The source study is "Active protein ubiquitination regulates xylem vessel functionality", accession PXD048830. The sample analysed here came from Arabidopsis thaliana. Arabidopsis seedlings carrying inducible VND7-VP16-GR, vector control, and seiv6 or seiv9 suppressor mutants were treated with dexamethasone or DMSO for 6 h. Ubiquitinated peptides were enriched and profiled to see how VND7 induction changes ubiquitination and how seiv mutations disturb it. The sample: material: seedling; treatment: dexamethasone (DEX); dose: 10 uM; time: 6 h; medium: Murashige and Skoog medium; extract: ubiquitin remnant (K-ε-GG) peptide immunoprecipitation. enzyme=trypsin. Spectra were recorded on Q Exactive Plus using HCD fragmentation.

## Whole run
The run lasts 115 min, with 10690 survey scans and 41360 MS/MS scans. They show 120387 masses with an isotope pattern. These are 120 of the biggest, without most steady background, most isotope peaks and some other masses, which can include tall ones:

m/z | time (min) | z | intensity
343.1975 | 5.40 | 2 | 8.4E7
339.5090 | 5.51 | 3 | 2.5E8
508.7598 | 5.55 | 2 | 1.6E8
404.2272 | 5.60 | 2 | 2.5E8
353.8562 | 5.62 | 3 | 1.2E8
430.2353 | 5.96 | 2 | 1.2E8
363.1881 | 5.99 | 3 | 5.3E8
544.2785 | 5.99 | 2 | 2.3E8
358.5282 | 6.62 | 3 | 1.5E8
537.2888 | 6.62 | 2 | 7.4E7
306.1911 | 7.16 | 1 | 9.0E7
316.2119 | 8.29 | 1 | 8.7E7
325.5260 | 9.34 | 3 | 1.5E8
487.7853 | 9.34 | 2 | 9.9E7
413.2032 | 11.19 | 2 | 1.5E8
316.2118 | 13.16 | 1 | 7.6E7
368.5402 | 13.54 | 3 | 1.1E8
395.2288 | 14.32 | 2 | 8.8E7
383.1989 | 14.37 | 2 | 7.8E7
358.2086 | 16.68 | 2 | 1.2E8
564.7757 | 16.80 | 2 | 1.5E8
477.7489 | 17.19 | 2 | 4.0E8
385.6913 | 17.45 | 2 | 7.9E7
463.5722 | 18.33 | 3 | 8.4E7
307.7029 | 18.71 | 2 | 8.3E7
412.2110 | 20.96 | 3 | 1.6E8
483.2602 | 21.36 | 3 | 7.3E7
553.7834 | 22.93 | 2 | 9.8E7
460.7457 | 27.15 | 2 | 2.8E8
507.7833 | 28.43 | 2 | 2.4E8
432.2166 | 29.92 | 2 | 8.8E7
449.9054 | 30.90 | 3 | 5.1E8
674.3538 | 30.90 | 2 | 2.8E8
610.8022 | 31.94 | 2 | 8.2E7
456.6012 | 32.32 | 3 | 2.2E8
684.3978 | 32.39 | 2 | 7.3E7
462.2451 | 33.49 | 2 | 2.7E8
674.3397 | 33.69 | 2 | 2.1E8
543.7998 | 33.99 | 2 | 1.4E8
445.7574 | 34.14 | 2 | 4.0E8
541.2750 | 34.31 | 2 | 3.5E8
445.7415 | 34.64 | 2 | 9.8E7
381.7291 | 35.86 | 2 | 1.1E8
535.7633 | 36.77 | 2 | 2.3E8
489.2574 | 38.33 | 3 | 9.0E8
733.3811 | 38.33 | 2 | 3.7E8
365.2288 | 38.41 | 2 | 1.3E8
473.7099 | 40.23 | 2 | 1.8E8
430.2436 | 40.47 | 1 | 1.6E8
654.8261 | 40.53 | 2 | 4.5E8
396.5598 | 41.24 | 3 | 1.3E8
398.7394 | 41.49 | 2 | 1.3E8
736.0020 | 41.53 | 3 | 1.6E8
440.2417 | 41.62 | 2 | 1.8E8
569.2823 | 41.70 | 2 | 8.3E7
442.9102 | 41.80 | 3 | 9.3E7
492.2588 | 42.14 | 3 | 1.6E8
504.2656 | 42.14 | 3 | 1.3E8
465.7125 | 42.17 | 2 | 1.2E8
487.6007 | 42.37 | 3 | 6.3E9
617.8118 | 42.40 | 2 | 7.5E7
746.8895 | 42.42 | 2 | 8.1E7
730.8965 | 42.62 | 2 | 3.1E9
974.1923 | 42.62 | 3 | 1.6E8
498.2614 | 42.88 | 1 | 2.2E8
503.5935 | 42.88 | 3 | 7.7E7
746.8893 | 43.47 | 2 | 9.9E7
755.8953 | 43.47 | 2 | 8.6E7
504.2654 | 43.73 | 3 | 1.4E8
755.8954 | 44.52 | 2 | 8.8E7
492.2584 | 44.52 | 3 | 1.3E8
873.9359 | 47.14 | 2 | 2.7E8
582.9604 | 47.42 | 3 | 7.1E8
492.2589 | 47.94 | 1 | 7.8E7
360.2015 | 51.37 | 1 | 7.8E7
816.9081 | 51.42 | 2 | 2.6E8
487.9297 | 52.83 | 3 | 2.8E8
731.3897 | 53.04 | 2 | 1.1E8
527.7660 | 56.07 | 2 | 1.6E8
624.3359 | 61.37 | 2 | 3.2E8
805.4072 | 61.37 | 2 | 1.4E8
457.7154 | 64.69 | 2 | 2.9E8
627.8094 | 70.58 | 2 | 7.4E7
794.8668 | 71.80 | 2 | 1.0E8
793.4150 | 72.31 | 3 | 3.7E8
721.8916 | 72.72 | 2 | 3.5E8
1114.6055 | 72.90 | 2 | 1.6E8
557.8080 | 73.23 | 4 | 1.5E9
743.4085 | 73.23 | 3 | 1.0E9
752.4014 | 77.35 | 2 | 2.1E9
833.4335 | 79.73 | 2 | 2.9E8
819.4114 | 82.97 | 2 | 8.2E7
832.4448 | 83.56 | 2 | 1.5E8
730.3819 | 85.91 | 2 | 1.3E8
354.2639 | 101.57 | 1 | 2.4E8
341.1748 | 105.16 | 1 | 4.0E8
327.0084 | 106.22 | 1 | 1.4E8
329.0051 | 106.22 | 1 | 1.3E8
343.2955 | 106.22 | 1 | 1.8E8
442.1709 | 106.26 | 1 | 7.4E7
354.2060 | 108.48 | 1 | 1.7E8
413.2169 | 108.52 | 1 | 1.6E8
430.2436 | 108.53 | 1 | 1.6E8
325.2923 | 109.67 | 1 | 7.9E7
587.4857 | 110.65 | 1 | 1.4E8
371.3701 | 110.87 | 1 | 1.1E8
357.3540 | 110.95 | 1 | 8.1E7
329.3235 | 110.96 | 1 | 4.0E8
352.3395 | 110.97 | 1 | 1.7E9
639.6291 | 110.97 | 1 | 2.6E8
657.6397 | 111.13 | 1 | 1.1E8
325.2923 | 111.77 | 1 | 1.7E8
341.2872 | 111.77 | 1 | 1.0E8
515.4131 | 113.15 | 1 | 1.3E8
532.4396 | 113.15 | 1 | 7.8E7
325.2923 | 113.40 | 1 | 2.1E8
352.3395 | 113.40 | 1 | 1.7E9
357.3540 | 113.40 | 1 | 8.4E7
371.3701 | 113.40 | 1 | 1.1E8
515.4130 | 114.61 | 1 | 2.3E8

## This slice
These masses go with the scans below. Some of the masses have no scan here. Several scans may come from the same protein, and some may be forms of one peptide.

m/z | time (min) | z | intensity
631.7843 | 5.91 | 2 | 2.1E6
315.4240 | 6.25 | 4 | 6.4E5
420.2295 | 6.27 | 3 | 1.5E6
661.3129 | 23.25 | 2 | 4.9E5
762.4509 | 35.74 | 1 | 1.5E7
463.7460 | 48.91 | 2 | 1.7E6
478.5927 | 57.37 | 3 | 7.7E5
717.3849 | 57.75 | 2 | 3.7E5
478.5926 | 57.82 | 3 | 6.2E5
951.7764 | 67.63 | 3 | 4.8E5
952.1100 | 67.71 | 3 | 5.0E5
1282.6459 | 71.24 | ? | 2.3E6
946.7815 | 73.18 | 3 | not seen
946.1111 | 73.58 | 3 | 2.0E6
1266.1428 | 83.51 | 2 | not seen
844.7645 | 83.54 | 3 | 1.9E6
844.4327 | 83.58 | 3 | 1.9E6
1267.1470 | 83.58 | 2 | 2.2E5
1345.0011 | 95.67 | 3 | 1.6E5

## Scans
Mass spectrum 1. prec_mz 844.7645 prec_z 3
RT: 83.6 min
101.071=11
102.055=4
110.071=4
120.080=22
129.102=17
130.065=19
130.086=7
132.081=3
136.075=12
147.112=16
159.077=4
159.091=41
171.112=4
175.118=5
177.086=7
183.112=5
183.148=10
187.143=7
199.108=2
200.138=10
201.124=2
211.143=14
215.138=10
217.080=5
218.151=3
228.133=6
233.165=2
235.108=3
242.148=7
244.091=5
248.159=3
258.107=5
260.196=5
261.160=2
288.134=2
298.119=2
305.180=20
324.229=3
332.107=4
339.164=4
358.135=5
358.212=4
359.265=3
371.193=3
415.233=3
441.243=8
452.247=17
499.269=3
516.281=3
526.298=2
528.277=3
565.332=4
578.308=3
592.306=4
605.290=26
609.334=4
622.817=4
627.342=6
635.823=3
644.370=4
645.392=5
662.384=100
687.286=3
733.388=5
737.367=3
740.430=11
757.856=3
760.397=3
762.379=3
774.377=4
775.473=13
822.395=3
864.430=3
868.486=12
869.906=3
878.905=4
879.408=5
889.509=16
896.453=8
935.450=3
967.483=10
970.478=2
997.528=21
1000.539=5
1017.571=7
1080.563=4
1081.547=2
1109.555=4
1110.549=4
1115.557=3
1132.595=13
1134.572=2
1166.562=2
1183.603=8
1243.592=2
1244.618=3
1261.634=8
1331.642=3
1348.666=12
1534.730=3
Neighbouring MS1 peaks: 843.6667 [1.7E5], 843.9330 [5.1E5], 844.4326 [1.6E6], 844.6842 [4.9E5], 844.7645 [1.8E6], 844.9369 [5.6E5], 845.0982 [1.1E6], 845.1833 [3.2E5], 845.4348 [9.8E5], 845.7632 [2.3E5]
Best match: TPK[+114.0429]SVLQEWSEDQNIPLFGTK with an M+1 precursor
Certainty: confident, 99%
Alternative assignments: none in contention
Source protein: Long-chain-alcohol oxidase FAO3 (FAO3, Q9LW56)
Fragment ions:
- y6, 662.38
- immonium W, 159.09
- immonium F, 120.08
- b8, 997.53
- y3, 305.18
- y4, 452.25
- y1-H2O, 129.10
- y1, 147.11
- y8, 889.51
- internal IP, 211.14
- y7, 775.47
- y10, 1132.60
- y12, 1348.67
- b7, 868.49
- b6, 740.43
- immonium Q, 101.07
- internal IP-CO, 183.15
- internal NI-CO, 200.14
- y11, 1261.63
- b9, 1183.60
- b3, 441.24
- y1-NH3, 130.09
- internal LQ, 242.15
- y9, 1017.57
- b5, 627.34
- internal NI, 228.13
- internal DQ, 244.09
- internal SE, 217.08
- b14++ isotope, 879.41
- internal DQN, 358.14
- y9-NH3, 1000.54
- internal QE, 258.11
- internal PLF, 358.21
- a2, 171.11
- b5-H2O, 609.33
- b14++, 878.91
- y6-H2O, 644.37
- internal GT, 159.08
- immonium E, 102.06
- y5, 565.33
- b9++, 592.31
- internal SED, 332.11
- y11-NH3, 1244.62
- y2, 248.16
- b15++, 935.45
- internal LQE, 371.19
- internal PLFG, 415.23
- b10++, 635.82
- internal PLFGT, 516.28
- b12++, 757.86
- b4, 528.28
- internal IPL, 324.23
- y12-NH3, 1331.64
- b14-H2O++, 869.91
- b8++, 499.27
- internal LF-CO, 233.17
- internal LF, 261.16
- b2, 199.11
- internal PK[+114.0429]SV, 526.30

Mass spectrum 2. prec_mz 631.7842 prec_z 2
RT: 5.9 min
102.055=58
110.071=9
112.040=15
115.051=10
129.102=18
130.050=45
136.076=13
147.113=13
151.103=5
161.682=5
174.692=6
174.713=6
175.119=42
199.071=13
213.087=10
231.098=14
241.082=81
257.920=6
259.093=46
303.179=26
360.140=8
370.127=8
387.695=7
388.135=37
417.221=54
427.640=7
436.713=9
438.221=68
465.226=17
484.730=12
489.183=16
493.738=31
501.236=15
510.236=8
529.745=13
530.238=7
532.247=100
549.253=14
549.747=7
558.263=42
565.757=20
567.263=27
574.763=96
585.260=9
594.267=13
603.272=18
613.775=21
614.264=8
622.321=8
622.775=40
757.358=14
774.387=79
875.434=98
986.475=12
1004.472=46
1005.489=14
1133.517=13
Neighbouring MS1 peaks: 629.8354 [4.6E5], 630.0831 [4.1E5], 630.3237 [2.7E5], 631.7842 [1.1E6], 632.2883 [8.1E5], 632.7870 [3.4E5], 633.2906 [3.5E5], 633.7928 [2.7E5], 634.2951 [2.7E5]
Best match: [+42.0106]-SEETK[+114.0429]DNQR
Certainty: confident, 99%
Alternative assignments: none in contention
Source protein: Soluble inorganic pyrophosphatase 1 (PPA1, Q93V56)
Fragment ions:
- y4, 532.25
- y6, 875.43
- b2-H2O, 241.08
- y5, 774.39
- y6++, 438.22
- a1, 102.06
- y3, 417.22
- b2, 259.09
- y7, 1004.47
- b1, 130.05
- y1, 175.12
- y8-H2O++, 558.26
- p-H2O++, 622.78
- b3, 388.14
- y7-H2O++, 493.74
- y8++, 567.26
- y2, 303.18
- b4, 489.18
- y5-NH3, 757.36
- a2, 231.10
- y8, 1133.52
- y7-H2O, 986.48
- a3, 360.14
- b3-H2O, 370.13
- y5++, 387.70

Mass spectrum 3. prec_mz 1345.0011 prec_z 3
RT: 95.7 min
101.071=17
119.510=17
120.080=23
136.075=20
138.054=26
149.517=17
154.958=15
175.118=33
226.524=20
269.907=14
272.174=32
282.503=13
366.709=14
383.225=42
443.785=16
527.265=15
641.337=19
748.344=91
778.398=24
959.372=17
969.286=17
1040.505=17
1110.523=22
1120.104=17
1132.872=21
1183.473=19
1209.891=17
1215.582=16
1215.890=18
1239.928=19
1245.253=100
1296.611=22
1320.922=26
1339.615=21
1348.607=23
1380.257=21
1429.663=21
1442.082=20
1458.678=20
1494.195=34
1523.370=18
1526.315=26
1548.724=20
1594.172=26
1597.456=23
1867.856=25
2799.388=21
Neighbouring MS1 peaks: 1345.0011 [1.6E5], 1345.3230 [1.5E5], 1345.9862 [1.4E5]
Best match: not identified

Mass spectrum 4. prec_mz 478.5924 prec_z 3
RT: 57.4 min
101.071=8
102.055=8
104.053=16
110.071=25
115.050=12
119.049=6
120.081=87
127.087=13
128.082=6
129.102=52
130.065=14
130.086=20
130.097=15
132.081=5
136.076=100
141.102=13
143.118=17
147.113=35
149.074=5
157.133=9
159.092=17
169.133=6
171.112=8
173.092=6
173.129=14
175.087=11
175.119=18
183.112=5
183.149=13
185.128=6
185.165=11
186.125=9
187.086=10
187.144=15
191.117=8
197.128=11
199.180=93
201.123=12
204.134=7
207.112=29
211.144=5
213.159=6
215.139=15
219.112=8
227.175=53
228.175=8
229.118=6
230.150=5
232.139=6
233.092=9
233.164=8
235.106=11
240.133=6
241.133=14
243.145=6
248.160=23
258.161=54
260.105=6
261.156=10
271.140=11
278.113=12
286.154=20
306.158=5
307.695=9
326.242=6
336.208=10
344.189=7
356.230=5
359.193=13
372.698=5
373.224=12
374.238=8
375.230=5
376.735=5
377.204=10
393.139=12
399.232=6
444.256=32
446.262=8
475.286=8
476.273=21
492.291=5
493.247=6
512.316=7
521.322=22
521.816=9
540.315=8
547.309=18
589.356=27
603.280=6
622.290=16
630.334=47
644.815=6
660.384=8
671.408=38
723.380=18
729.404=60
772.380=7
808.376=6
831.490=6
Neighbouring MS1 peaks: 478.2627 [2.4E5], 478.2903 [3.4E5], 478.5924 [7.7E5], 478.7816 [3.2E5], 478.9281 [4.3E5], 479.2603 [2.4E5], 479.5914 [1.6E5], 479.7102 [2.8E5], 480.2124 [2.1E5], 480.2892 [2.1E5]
Best match: YNDPLK[+114.0429]LVETK
Certainty: confident, 99%
Alternative assignments: none in contention
Source protein: Peptide-N(4)-(N-acetyl-beta-glucosaminyl)asparagine amidase (PNG1, Q9FGY9)
Fragment ions:
- immonium Y, 136.08
- y1-H2O, 129.10
- y1, 147.11
- y5, 589.36
- y2, 248.16
- y8++, 521.32
- y4, 476.27
- y1-NH3, 130.09
- y3-H2O, 359.19
- b3, 393.14
- b2, 278.11
- y3, 377.20
- immonium E, 102.06
- y8-H2O++, 512.32
- b2-H2O, 260.11
- b5, 603.28
- y6, 831.49
- y2-H2O, 230.15

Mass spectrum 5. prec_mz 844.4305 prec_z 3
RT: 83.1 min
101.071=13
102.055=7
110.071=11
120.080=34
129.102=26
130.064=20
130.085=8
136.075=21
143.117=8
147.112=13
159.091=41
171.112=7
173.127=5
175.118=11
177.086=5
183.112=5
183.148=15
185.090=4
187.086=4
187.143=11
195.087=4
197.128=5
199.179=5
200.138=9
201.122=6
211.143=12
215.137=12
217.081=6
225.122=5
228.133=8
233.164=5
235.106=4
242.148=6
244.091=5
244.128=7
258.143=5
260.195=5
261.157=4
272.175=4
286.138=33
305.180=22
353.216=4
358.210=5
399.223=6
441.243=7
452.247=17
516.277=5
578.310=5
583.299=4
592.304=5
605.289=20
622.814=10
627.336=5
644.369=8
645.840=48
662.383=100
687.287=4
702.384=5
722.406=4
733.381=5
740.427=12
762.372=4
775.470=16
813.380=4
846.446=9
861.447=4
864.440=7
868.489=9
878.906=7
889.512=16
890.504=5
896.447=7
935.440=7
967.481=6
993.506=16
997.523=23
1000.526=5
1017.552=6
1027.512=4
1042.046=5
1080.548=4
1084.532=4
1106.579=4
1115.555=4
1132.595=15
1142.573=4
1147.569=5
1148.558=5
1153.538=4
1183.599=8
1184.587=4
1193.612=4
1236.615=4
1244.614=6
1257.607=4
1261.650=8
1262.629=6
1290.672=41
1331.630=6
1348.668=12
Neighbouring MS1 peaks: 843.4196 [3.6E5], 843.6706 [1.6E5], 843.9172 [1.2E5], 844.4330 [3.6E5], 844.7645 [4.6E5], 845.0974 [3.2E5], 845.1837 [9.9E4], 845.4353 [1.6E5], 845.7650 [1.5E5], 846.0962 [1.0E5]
Best match: TPK[+114.0429]SVLQEWSEDQNIPLFGTK
Certainty: confident, 99%
Alternative assignments: none in contention
Source protein: Long-chain-alcohol oxidase FAO3 (FAO3, Q9LW56)
Fragment ions:
- y6, 662.38
- immonium W, 159.09
- immonium F, 120.08
- y1-H2O, 129.10
- b8, 997.52
- y3, 305.18
- y4, 452.25
- y8, 889.51
- y7, 775.47
- y17-H2O++, 993.51
- y10, 1132.60
- internal IP-CO, 183.15
- immonium Q, 101.07
- y1, 147.11
- b6, 740.43
- internal IP, 211.14
- y12, 1348.67
- y11-NH3++, 622.81
- internal NI-CO, 200.14
- b7, 868.49
- y1-NH3, 130.09
- y11, 1261.65
- internal NI, 228.13
- y6-H2O, 644.37
- b9, 1183.60
- b3, 441.24
- a2, 171.11
- b15++, 935.44
- immonium E, 102.06
- b14++, 878.91
- y9, 1017.55
- internal LQ, 242.15
- y11-NH3, 1244.61
- internal SE, 217.08
- y12-NH3, 1331.63
- y9-NH3, 1000.53
- internal LF-CO, 233.16
- b9++, 592.30
- b5, 627.34
- internal DQ, 244.09
- internal PLFGT, 516.28
- internal PLF, 358.21
- internal LF, 261.16
- b19++, 1142.57
- b13-NH3++, 813.38
- y10-NH3, 1115.56
- b9-H2O++, 583.30
- b6-H2O, 722.41

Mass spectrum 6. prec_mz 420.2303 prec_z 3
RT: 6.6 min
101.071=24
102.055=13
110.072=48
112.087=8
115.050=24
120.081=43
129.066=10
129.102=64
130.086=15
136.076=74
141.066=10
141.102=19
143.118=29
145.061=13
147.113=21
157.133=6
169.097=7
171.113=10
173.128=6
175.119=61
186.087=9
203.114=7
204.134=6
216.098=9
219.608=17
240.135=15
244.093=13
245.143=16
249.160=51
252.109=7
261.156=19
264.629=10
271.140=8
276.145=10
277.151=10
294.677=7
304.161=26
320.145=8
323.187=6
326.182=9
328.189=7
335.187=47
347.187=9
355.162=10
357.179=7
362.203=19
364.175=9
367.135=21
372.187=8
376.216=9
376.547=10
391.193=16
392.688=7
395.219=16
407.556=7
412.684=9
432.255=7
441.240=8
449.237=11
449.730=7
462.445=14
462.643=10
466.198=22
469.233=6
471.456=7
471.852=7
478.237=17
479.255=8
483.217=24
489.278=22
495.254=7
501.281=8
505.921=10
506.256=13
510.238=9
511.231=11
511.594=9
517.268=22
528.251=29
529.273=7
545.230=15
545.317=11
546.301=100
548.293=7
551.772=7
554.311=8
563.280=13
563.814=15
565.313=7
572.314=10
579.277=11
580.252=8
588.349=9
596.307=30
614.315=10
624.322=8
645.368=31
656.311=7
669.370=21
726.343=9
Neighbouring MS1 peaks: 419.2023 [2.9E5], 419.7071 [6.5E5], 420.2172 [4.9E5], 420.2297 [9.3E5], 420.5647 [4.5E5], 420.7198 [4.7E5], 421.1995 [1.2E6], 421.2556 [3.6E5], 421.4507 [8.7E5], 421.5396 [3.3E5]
Best match: EKDQLVK[+114.0429]ER
Certainty: confident, 99%
Alternative assignments: none in contention
Source protein: Uncharacterized protein At2g30880 (At2g30880, O80853)
Fragment ions:
- y3, 546.30
- y1, 175.12
- y4, 645.37
- b5-H2O, 596.31
- y2, 304.16
- b4-H2O, 483.22
- immonium Q, 101.07
- b2-H2O, 240.14
- a1, 102.06
- b3-H2O, 355.16
- b5, 614.32
- internal KDQ, 372.19
- immonium R-NH3, 112.09
- y3-NH3, 529.27
- y8++, 565.31
- internal DQL, 357.18
- y4++, 323.19

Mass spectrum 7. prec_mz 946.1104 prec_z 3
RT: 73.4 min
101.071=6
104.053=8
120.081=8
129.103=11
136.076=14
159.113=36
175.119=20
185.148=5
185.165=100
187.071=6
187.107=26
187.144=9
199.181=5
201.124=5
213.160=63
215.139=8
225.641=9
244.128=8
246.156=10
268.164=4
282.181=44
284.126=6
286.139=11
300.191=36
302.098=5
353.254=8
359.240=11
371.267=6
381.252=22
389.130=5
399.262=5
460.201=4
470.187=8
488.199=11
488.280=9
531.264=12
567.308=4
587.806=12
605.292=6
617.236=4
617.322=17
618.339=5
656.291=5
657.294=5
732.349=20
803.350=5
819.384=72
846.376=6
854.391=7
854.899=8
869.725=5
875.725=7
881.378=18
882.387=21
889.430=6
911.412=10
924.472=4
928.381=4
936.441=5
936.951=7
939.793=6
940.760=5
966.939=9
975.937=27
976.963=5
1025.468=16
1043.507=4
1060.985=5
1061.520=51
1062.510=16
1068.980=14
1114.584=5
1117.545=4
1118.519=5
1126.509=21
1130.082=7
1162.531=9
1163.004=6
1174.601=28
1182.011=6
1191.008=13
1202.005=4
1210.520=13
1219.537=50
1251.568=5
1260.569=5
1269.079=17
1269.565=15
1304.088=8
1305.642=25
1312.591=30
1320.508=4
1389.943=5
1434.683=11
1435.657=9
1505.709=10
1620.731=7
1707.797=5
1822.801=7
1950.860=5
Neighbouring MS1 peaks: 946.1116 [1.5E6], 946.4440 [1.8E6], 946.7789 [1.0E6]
Best match: LVSVGEDSVENSDAEMLK[+114.0429]SDEELAR
Certainty: confident, 99%
Alternative assignments: none in contention
Source protein: Peptide-N(4)-(N-acetyl-beta-glucosaminyl)asparagine amidase (PNG1, Q9FGY9)
Fragment ions:
- a2, 185.17
- y7, 819.38
- b2, 213.16
- y8, 1061.52
- y21++, 1219.54
- b3-H2O, 282.18
- b3, 300.19
- internal VS-CO, 159.11
- y23++, 1312.59
- y9, 1174.60
- y16++, 975.94
- internal VS, 187.11
- y10, 1305.64
- b4-H2O, 381.25
- y19++, 1126.51
- y6, 732.35
- y1, 175.12
- y22++, 1269.08
- y5, 617.32
- y17++, 1025.47
- y18++, 1068.98
- y21-H2O++, 1210.52
- y20++, 1191.01
- y9++, 587.81
- y8++, 531.26
- internal VGE, 286.14
- y11, 1434.68
- y3, 359.24
- y12, 1505.71
- y2, 246.16
- y15++, 911.41
- y16-H2O++, 966.94
- y4, 488.28
- immonium M, 104.05
- y14++ isotope, 854.90
- internal SVG, 244.13
- y23-NH3++, 1304.09
- y13, 1620.73
- y14++, 854.39
- internal GE, 187.07
- y22+++, 846.38
- a4, 371.27
- y20-H2O++, 1182.01
- b4, 399.26
- y16, 1950.86
- y22-NH3++, 1260.57
- y14, 1707.80
- internal GED, 302.10
- internal GEDS, 389.13
- y8-H2O, 1043.51
- b6-H2O, 567.31

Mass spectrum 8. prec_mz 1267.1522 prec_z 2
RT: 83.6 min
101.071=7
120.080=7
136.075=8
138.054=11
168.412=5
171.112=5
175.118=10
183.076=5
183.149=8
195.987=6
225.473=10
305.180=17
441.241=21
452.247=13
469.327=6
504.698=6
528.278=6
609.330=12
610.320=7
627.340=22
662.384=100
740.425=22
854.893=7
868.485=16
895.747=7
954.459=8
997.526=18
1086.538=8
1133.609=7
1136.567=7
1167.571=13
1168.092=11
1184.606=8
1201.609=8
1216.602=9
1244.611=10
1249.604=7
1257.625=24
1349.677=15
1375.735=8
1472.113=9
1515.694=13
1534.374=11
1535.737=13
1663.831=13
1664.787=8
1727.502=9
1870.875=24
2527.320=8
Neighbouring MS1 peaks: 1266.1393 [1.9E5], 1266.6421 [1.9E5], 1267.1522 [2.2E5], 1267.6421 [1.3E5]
Best match: TPK[+114.0429]SVLQEWSEDQN[+0.9840]IPLFGTK with an M+1 precursor
Certainty: possible, 55%
Alternative assignments: TPK[+114.0429]SVLQEWSEDQ[+0.9840]NIPLFGTK with an M+1 precursor [unlikely, 35%]
Source protein: Long-chain-alcohol oxidase FAO3 (FAO3, Q9LW56)
Fragment ions for the leading candidate:
- y6, 662.38
- b15, 1870.88
- p-H2O++, 1257.63
- b5, 627.34
- b6, 740.43
- b3, 441.24
- b8, 997.53
- y3, 305.18
- b7, 868.49
- y13, 1535.74
- y4, 452.25
- y19++, 1167.57
- b5-H2O, 609.33
- y11-H2O, 1244.61
- y14, 1664.79
- immonium Q, 101.07
- b5-NH3, 610.32
- immonium F, 120.08
- b4, 528.28
- a2, 171.11

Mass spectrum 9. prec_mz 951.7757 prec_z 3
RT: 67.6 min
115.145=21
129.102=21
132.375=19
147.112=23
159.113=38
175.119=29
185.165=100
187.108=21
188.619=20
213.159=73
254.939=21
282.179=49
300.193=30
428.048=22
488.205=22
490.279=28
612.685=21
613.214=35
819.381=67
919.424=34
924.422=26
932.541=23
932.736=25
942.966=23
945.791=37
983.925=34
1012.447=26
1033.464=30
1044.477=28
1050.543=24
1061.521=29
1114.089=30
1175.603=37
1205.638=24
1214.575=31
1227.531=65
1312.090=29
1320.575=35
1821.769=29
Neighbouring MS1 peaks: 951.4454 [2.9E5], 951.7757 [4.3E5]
Best match: LVSVGEDSVENSDAEM[+15.9949]LK[+114.0429]SDEELAR with an M+1 precursor
Certainty: probable, 90%
Alternative assignments: none in contention
Source protein: Peptide-N(4)-(N-acetyl-beta-glucosaminyl)asparagine amidase (PNG1, Q9FGY9)
Fragment ions:
- a2, 185.17
- b2, 213.16
- y7, 819.38
- y21++, 1227.53
- b3-H2O, 282.18
- internal VS-CO, 159.11
- y23++, 1320.58
- y16++, 983.93
- y15++, 919.42
- b3, 300.19
- y17++, 1033.46
- y23-NH3++, 1312.09
- y1, 175.12
- y8, 1061.52
- y8-NH3, 1044.48
- internal VS, 187.11

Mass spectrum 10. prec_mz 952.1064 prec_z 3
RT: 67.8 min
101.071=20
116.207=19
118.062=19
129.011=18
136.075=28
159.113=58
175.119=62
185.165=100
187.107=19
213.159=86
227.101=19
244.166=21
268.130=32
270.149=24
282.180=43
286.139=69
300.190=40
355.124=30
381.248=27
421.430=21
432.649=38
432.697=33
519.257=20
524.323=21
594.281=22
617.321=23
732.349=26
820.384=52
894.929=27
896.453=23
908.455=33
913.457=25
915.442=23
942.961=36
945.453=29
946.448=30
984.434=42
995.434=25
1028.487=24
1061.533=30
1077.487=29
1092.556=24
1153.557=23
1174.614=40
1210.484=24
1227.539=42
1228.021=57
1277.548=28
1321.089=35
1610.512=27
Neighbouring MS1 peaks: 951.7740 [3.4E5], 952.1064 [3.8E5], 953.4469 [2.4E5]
Best match: LVSVGEDSVEN[+0.9840]SDAEM[+15.9949]LK[+114.0429]SDEELAR with an M+1 precursor
Certainty: likely, 70%
Alternative assignments: LVSVGEDSVENSDAEM[+15.9949]LK[+114.0429]SDEELAR with an M+2 precursor [unlikely, 15%]
The extra dalton could be deamidation or an isotope peak.
Source protein: Peptide-N(4)-(N-acetyl-beta-glucosaminyl)asparagine amidase (PNG1, Q9FGY9)
Fragment ions for the leading candidate:
- a2, 185.17
- b2, 213.16
- internal VGE, 286.14
- y1, 175.12
- internal VS-CO, 159.11
- y21++, 1228.02
- b3-H2O, 282.18
- y16++, 984.43
- b3, 300.19
- y9, 1174.61
- y23++, 1321.09
- internal VGE-H2O, 268.13
- y8, 1061.53
- y18++, 1077.49
- y22++, 1277.55
- b4-H2O, 381.25
- y6, 732.35
- y5, 617.32
- internal VS, 187.11

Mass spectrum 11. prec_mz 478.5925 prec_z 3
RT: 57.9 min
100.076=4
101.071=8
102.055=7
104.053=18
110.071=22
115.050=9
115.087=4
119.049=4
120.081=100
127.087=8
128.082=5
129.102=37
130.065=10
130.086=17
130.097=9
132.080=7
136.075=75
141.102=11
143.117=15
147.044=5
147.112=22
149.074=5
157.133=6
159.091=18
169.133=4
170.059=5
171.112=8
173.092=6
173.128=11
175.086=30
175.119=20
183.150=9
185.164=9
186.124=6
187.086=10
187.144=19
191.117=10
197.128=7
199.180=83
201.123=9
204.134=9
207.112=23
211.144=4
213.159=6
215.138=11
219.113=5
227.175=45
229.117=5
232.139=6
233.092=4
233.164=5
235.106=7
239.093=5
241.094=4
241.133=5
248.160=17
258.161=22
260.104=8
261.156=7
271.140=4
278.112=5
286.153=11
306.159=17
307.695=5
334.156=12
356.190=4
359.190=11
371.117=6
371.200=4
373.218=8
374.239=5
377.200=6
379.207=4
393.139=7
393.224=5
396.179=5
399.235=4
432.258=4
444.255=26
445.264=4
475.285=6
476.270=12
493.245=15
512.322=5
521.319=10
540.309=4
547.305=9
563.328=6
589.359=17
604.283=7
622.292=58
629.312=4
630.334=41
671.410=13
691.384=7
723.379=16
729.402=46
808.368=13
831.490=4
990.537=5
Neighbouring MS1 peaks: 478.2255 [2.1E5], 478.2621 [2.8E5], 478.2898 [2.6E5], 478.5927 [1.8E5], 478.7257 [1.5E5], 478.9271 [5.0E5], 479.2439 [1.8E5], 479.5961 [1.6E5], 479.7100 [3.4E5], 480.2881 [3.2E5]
The same precursor as scan 4. The peaks in common include that scan's b3, y1, y2, y3, y4, y5, y6 and y8++.
Best match: YNDPLK[+114.0429]LVETK
Certainty: confident, 99%
Alternative assignments: none in contention
Source protein: Peptide-N(4)-(N-acetyl-beta-glucosaminyl)asparagine amidase (PNG1, Q9FGY9)
Fragment ions:
- immonium Y, 136.08
- y1-H2O, 129.10
- y1, 147.11
- y1-NH3, 130.09
- y2, 248.16
- y5, 589.36
- y4, 476.27
- y3-H2O, 359.19
- y8++, 521.32
- b2-H2O, 260.10
- immonium E, 102.06
- b3, 393.14
- y3, 377.20
- b2, 278.11
- y6, 831.49

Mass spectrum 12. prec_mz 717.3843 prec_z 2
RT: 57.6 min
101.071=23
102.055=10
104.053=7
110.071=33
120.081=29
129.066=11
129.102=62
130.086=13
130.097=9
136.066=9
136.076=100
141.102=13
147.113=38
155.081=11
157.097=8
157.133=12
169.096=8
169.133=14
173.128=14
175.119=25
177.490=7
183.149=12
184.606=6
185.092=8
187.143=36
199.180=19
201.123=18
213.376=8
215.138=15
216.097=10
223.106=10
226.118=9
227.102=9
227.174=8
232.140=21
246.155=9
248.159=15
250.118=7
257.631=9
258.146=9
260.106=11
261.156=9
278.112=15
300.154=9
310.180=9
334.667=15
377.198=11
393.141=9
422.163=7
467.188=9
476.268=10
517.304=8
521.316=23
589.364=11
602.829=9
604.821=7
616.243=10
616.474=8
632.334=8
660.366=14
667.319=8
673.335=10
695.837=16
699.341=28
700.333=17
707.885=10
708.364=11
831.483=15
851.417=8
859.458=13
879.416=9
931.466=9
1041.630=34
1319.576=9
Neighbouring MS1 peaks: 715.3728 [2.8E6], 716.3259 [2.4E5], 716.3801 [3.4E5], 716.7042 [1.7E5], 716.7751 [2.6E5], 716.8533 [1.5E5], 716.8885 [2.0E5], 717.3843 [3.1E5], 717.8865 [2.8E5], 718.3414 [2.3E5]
Same neutral mass as scan 4, in a different charge state and at about the same time. Shared peaks include that scan's b3, y1, y2, y3, y4, y5, y6 and y8++.
Best match: YNDPLK[+114.0429]LVETK
Certainty: confident, 99%
Alternative assignments: none in contention
Source protein: Peptide-N(4)-(N-acetyl-beta-glucosaminyl)asparagine amidase (PNG1, Q9FGY9)
Fragment ions:
- immonium Y, 136.08
- y1-H2O, 129.10
- y1, 147.11
- y8, 1041.63
- y8++, 521.32
- y6, 831.48
- y2, 248.16
- b2, 278.11
- y1-NH3, 130.09
- b2-H2O, 260.11
- p-H2O++, 708.36
- y5, 589.36
- y3, 377.20
- y4, 476.27
- immonium E, 102.06
- b3, 393.14
- a2, 250.12

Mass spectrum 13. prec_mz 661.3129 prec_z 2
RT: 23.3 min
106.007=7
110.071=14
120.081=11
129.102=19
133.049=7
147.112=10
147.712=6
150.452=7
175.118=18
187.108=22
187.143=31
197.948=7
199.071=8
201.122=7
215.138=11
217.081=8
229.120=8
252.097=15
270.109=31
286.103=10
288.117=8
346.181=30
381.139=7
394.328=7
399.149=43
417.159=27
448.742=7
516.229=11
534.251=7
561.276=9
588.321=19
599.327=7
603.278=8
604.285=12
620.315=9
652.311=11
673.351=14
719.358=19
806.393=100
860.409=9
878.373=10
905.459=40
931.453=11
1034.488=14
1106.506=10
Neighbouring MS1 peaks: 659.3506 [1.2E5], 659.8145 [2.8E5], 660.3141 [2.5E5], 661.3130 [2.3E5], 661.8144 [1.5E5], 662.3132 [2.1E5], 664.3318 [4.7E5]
Best match: [+42.0106]-ASSEVSMK[+114.0429]GNR
Certainty: confident, 99%
Alternative assignments: none in contention
Source protein: Auxin response factor 2 (ARF2, Q94JM3)
Fragment ions:
- y6, 806.39
- b4-H2O, 399.15
- y7, 905.46
- b3-H2O, 270.11
- y3, 346.18
- b4, 417.16
- internal VS, 187.11
- y4, 588.32
- y5, 719.36
- y1, 175.12
- y8, 1034.49
- b5, 516.23
- p-H2O++, 652.31
- y9++, 561.28
- internal SE, 217.08
- b3, 288.12
- internal SE-H2O, 199.07

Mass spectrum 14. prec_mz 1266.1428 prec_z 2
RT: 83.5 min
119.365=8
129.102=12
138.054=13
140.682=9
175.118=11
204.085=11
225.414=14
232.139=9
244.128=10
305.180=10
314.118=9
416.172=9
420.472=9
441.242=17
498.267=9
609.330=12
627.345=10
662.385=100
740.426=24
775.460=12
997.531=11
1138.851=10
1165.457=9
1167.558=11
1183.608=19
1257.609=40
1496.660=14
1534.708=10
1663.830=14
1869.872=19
Same neutral mass as scan 5, in a different charge state and at about the same time. The peaks in common include scan 5's b3, b5, b6, b8, b9, y3, y6 and y7.
Best match: TPK[+114.0429]SVLQEWSEDQNIPLFGTK
Certainty: probable, 90%
Alternative assignments: none in contention
Source protein: Long-chain-alcohol oxidase FAO3 (FAO3, Q9LW56)
Fragment ions:
- y6, 662.39
- p-NH3++, 1257.61
- b6, 740.43
- b15, 1869.87
- b9, 1183.61
- b3, 441.24
- b5-H2O, 609.33
- y7, 775.46
- y1-H2O, 129.10
- b8, 997.53
- b5, 627.35
- y3, 305.18

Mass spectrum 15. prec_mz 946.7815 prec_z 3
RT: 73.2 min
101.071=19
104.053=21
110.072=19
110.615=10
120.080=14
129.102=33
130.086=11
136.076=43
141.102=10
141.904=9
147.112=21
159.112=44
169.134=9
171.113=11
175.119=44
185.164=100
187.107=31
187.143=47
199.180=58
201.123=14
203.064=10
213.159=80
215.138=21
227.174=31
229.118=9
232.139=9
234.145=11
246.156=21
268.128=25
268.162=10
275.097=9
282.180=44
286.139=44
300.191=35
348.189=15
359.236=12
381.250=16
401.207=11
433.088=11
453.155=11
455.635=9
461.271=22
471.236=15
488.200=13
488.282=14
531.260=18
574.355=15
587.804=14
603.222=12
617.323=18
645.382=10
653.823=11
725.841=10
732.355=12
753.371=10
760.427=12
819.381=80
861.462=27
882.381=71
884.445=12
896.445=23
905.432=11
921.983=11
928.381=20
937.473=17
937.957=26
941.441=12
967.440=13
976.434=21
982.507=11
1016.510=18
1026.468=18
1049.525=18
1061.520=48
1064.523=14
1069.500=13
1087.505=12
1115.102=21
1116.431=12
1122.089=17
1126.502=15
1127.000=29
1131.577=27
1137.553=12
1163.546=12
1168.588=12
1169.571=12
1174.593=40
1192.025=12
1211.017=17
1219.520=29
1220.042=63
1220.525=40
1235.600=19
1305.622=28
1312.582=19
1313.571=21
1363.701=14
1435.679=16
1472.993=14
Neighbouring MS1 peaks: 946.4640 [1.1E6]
Best match: LVSVGEDSVENSDAEMLK[+114.0429]SDEELAR with an M+2 precursor
Certainty: confident, 98%
Alternative assignments: none in contention
Source protein: Peptide-N(4)-(N-acetyl-beta-glucosaminyl)asparagine amidase (PNG1, Q9FGY9)
Fragment ions:
- a2, 185.16
- y7, 819.38
- b2, 213.16
- y8, 1061.52
- y1, 175.12
- b3-H2O, 282.18
- internal VGE, 286.14
- y9, 1174.59
- b3, 300.19
- y21++, 1219.52
- y19++ isotope, 1127.00
- internal VGE-H2O, 268.13
- b13-H2O, 1313.57
- y2, 246.16
- immonium M, 104.05
- y23++, 1312.58
- y8++, 531.26
- y5, 617.32
- y21-NH3++, 1211.02
- b4-H2O, 381.25
- y19++, 1126.50
- y9++, 587.80
- y4, 488.28
- y3, 359.24
- y6, 732.36
- y12++, 753.37

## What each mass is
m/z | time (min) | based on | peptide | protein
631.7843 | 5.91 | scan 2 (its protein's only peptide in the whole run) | [+42.0106]-SEETK[+114.0429]DNQR | PPA1 (rests on one peptide)
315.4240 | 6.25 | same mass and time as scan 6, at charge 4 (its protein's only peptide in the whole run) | EKDQLVK[+114.0429]ER | Uncharacterized protein At2g30880 (O80853) (rests on one peptide)
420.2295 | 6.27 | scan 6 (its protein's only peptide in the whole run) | EKDQLVK[+114.0429]ER | Uncharacterized protein At2g30880 (O80853) (rests on one peptide)
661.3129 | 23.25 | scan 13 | [+42.0106]-ASSEVSMK[+114.0429]GNR | ARF2
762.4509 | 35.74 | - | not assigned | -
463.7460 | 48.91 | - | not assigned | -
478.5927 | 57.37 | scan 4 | YNDPLK[+114.0429]LVETK | PNG1
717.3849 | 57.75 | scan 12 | YNDPLK[+114.0429]LVETK | PNG1
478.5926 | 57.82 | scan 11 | YNDPLK[+114.0429]LVETK | PNG1
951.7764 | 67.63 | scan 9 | LVSVGEDSVENSDAEM[+15.9949]LK[+114.0429]SDEELAR with an M+1 precursor | PNG1
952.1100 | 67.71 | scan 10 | LVSVGEDSVEN[+0.9840]SDAEM[+15.9949]LK[+114.0429]SDEELAR with an M+1 precursor (uncertain) | PNG1
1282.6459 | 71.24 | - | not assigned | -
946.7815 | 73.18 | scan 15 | LVSVGEDSVENSDAEMLK[+114.0429]SDEELAR with an M+2 precursor | PNG1
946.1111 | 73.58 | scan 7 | LVSVGEDSVENSDAEMLK[+114.0429]SDEELAR | PNG1
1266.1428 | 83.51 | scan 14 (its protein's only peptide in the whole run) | TPK[+114.0429]SVLQEWSEDQNIPLFGTK | FAO3 (rests on one peptide)
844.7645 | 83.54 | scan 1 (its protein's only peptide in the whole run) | TPK[+114.0429]SVLQEWSEDQNIPLFGTK with an M+1 precursor | FAO3 (rests on one peptide)
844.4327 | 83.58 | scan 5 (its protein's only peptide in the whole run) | TPK[+114.0429]SVLQEWSEDQNIPLFGTK | FAO3 (rests on one peptide)
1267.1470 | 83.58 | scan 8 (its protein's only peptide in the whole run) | TPK[+114.0429]SVLQEWSEDQN[+0.9840]IPLFGTK with an M+1 precursor (uncertain) | FAO3 (rests on one peptide)
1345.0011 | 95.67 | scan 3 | not assigned | -

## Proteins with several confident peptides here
- Scans 4, 7, 9, 10, 11, 12 and 15: 2 peptides of Peptide-N(4)-(N-acetyl-beta-glucosaminyl)asparagine amidase (PNG1, Q9FGY9). These scans cover residues 69-93 and 237-247 of its 721 residues.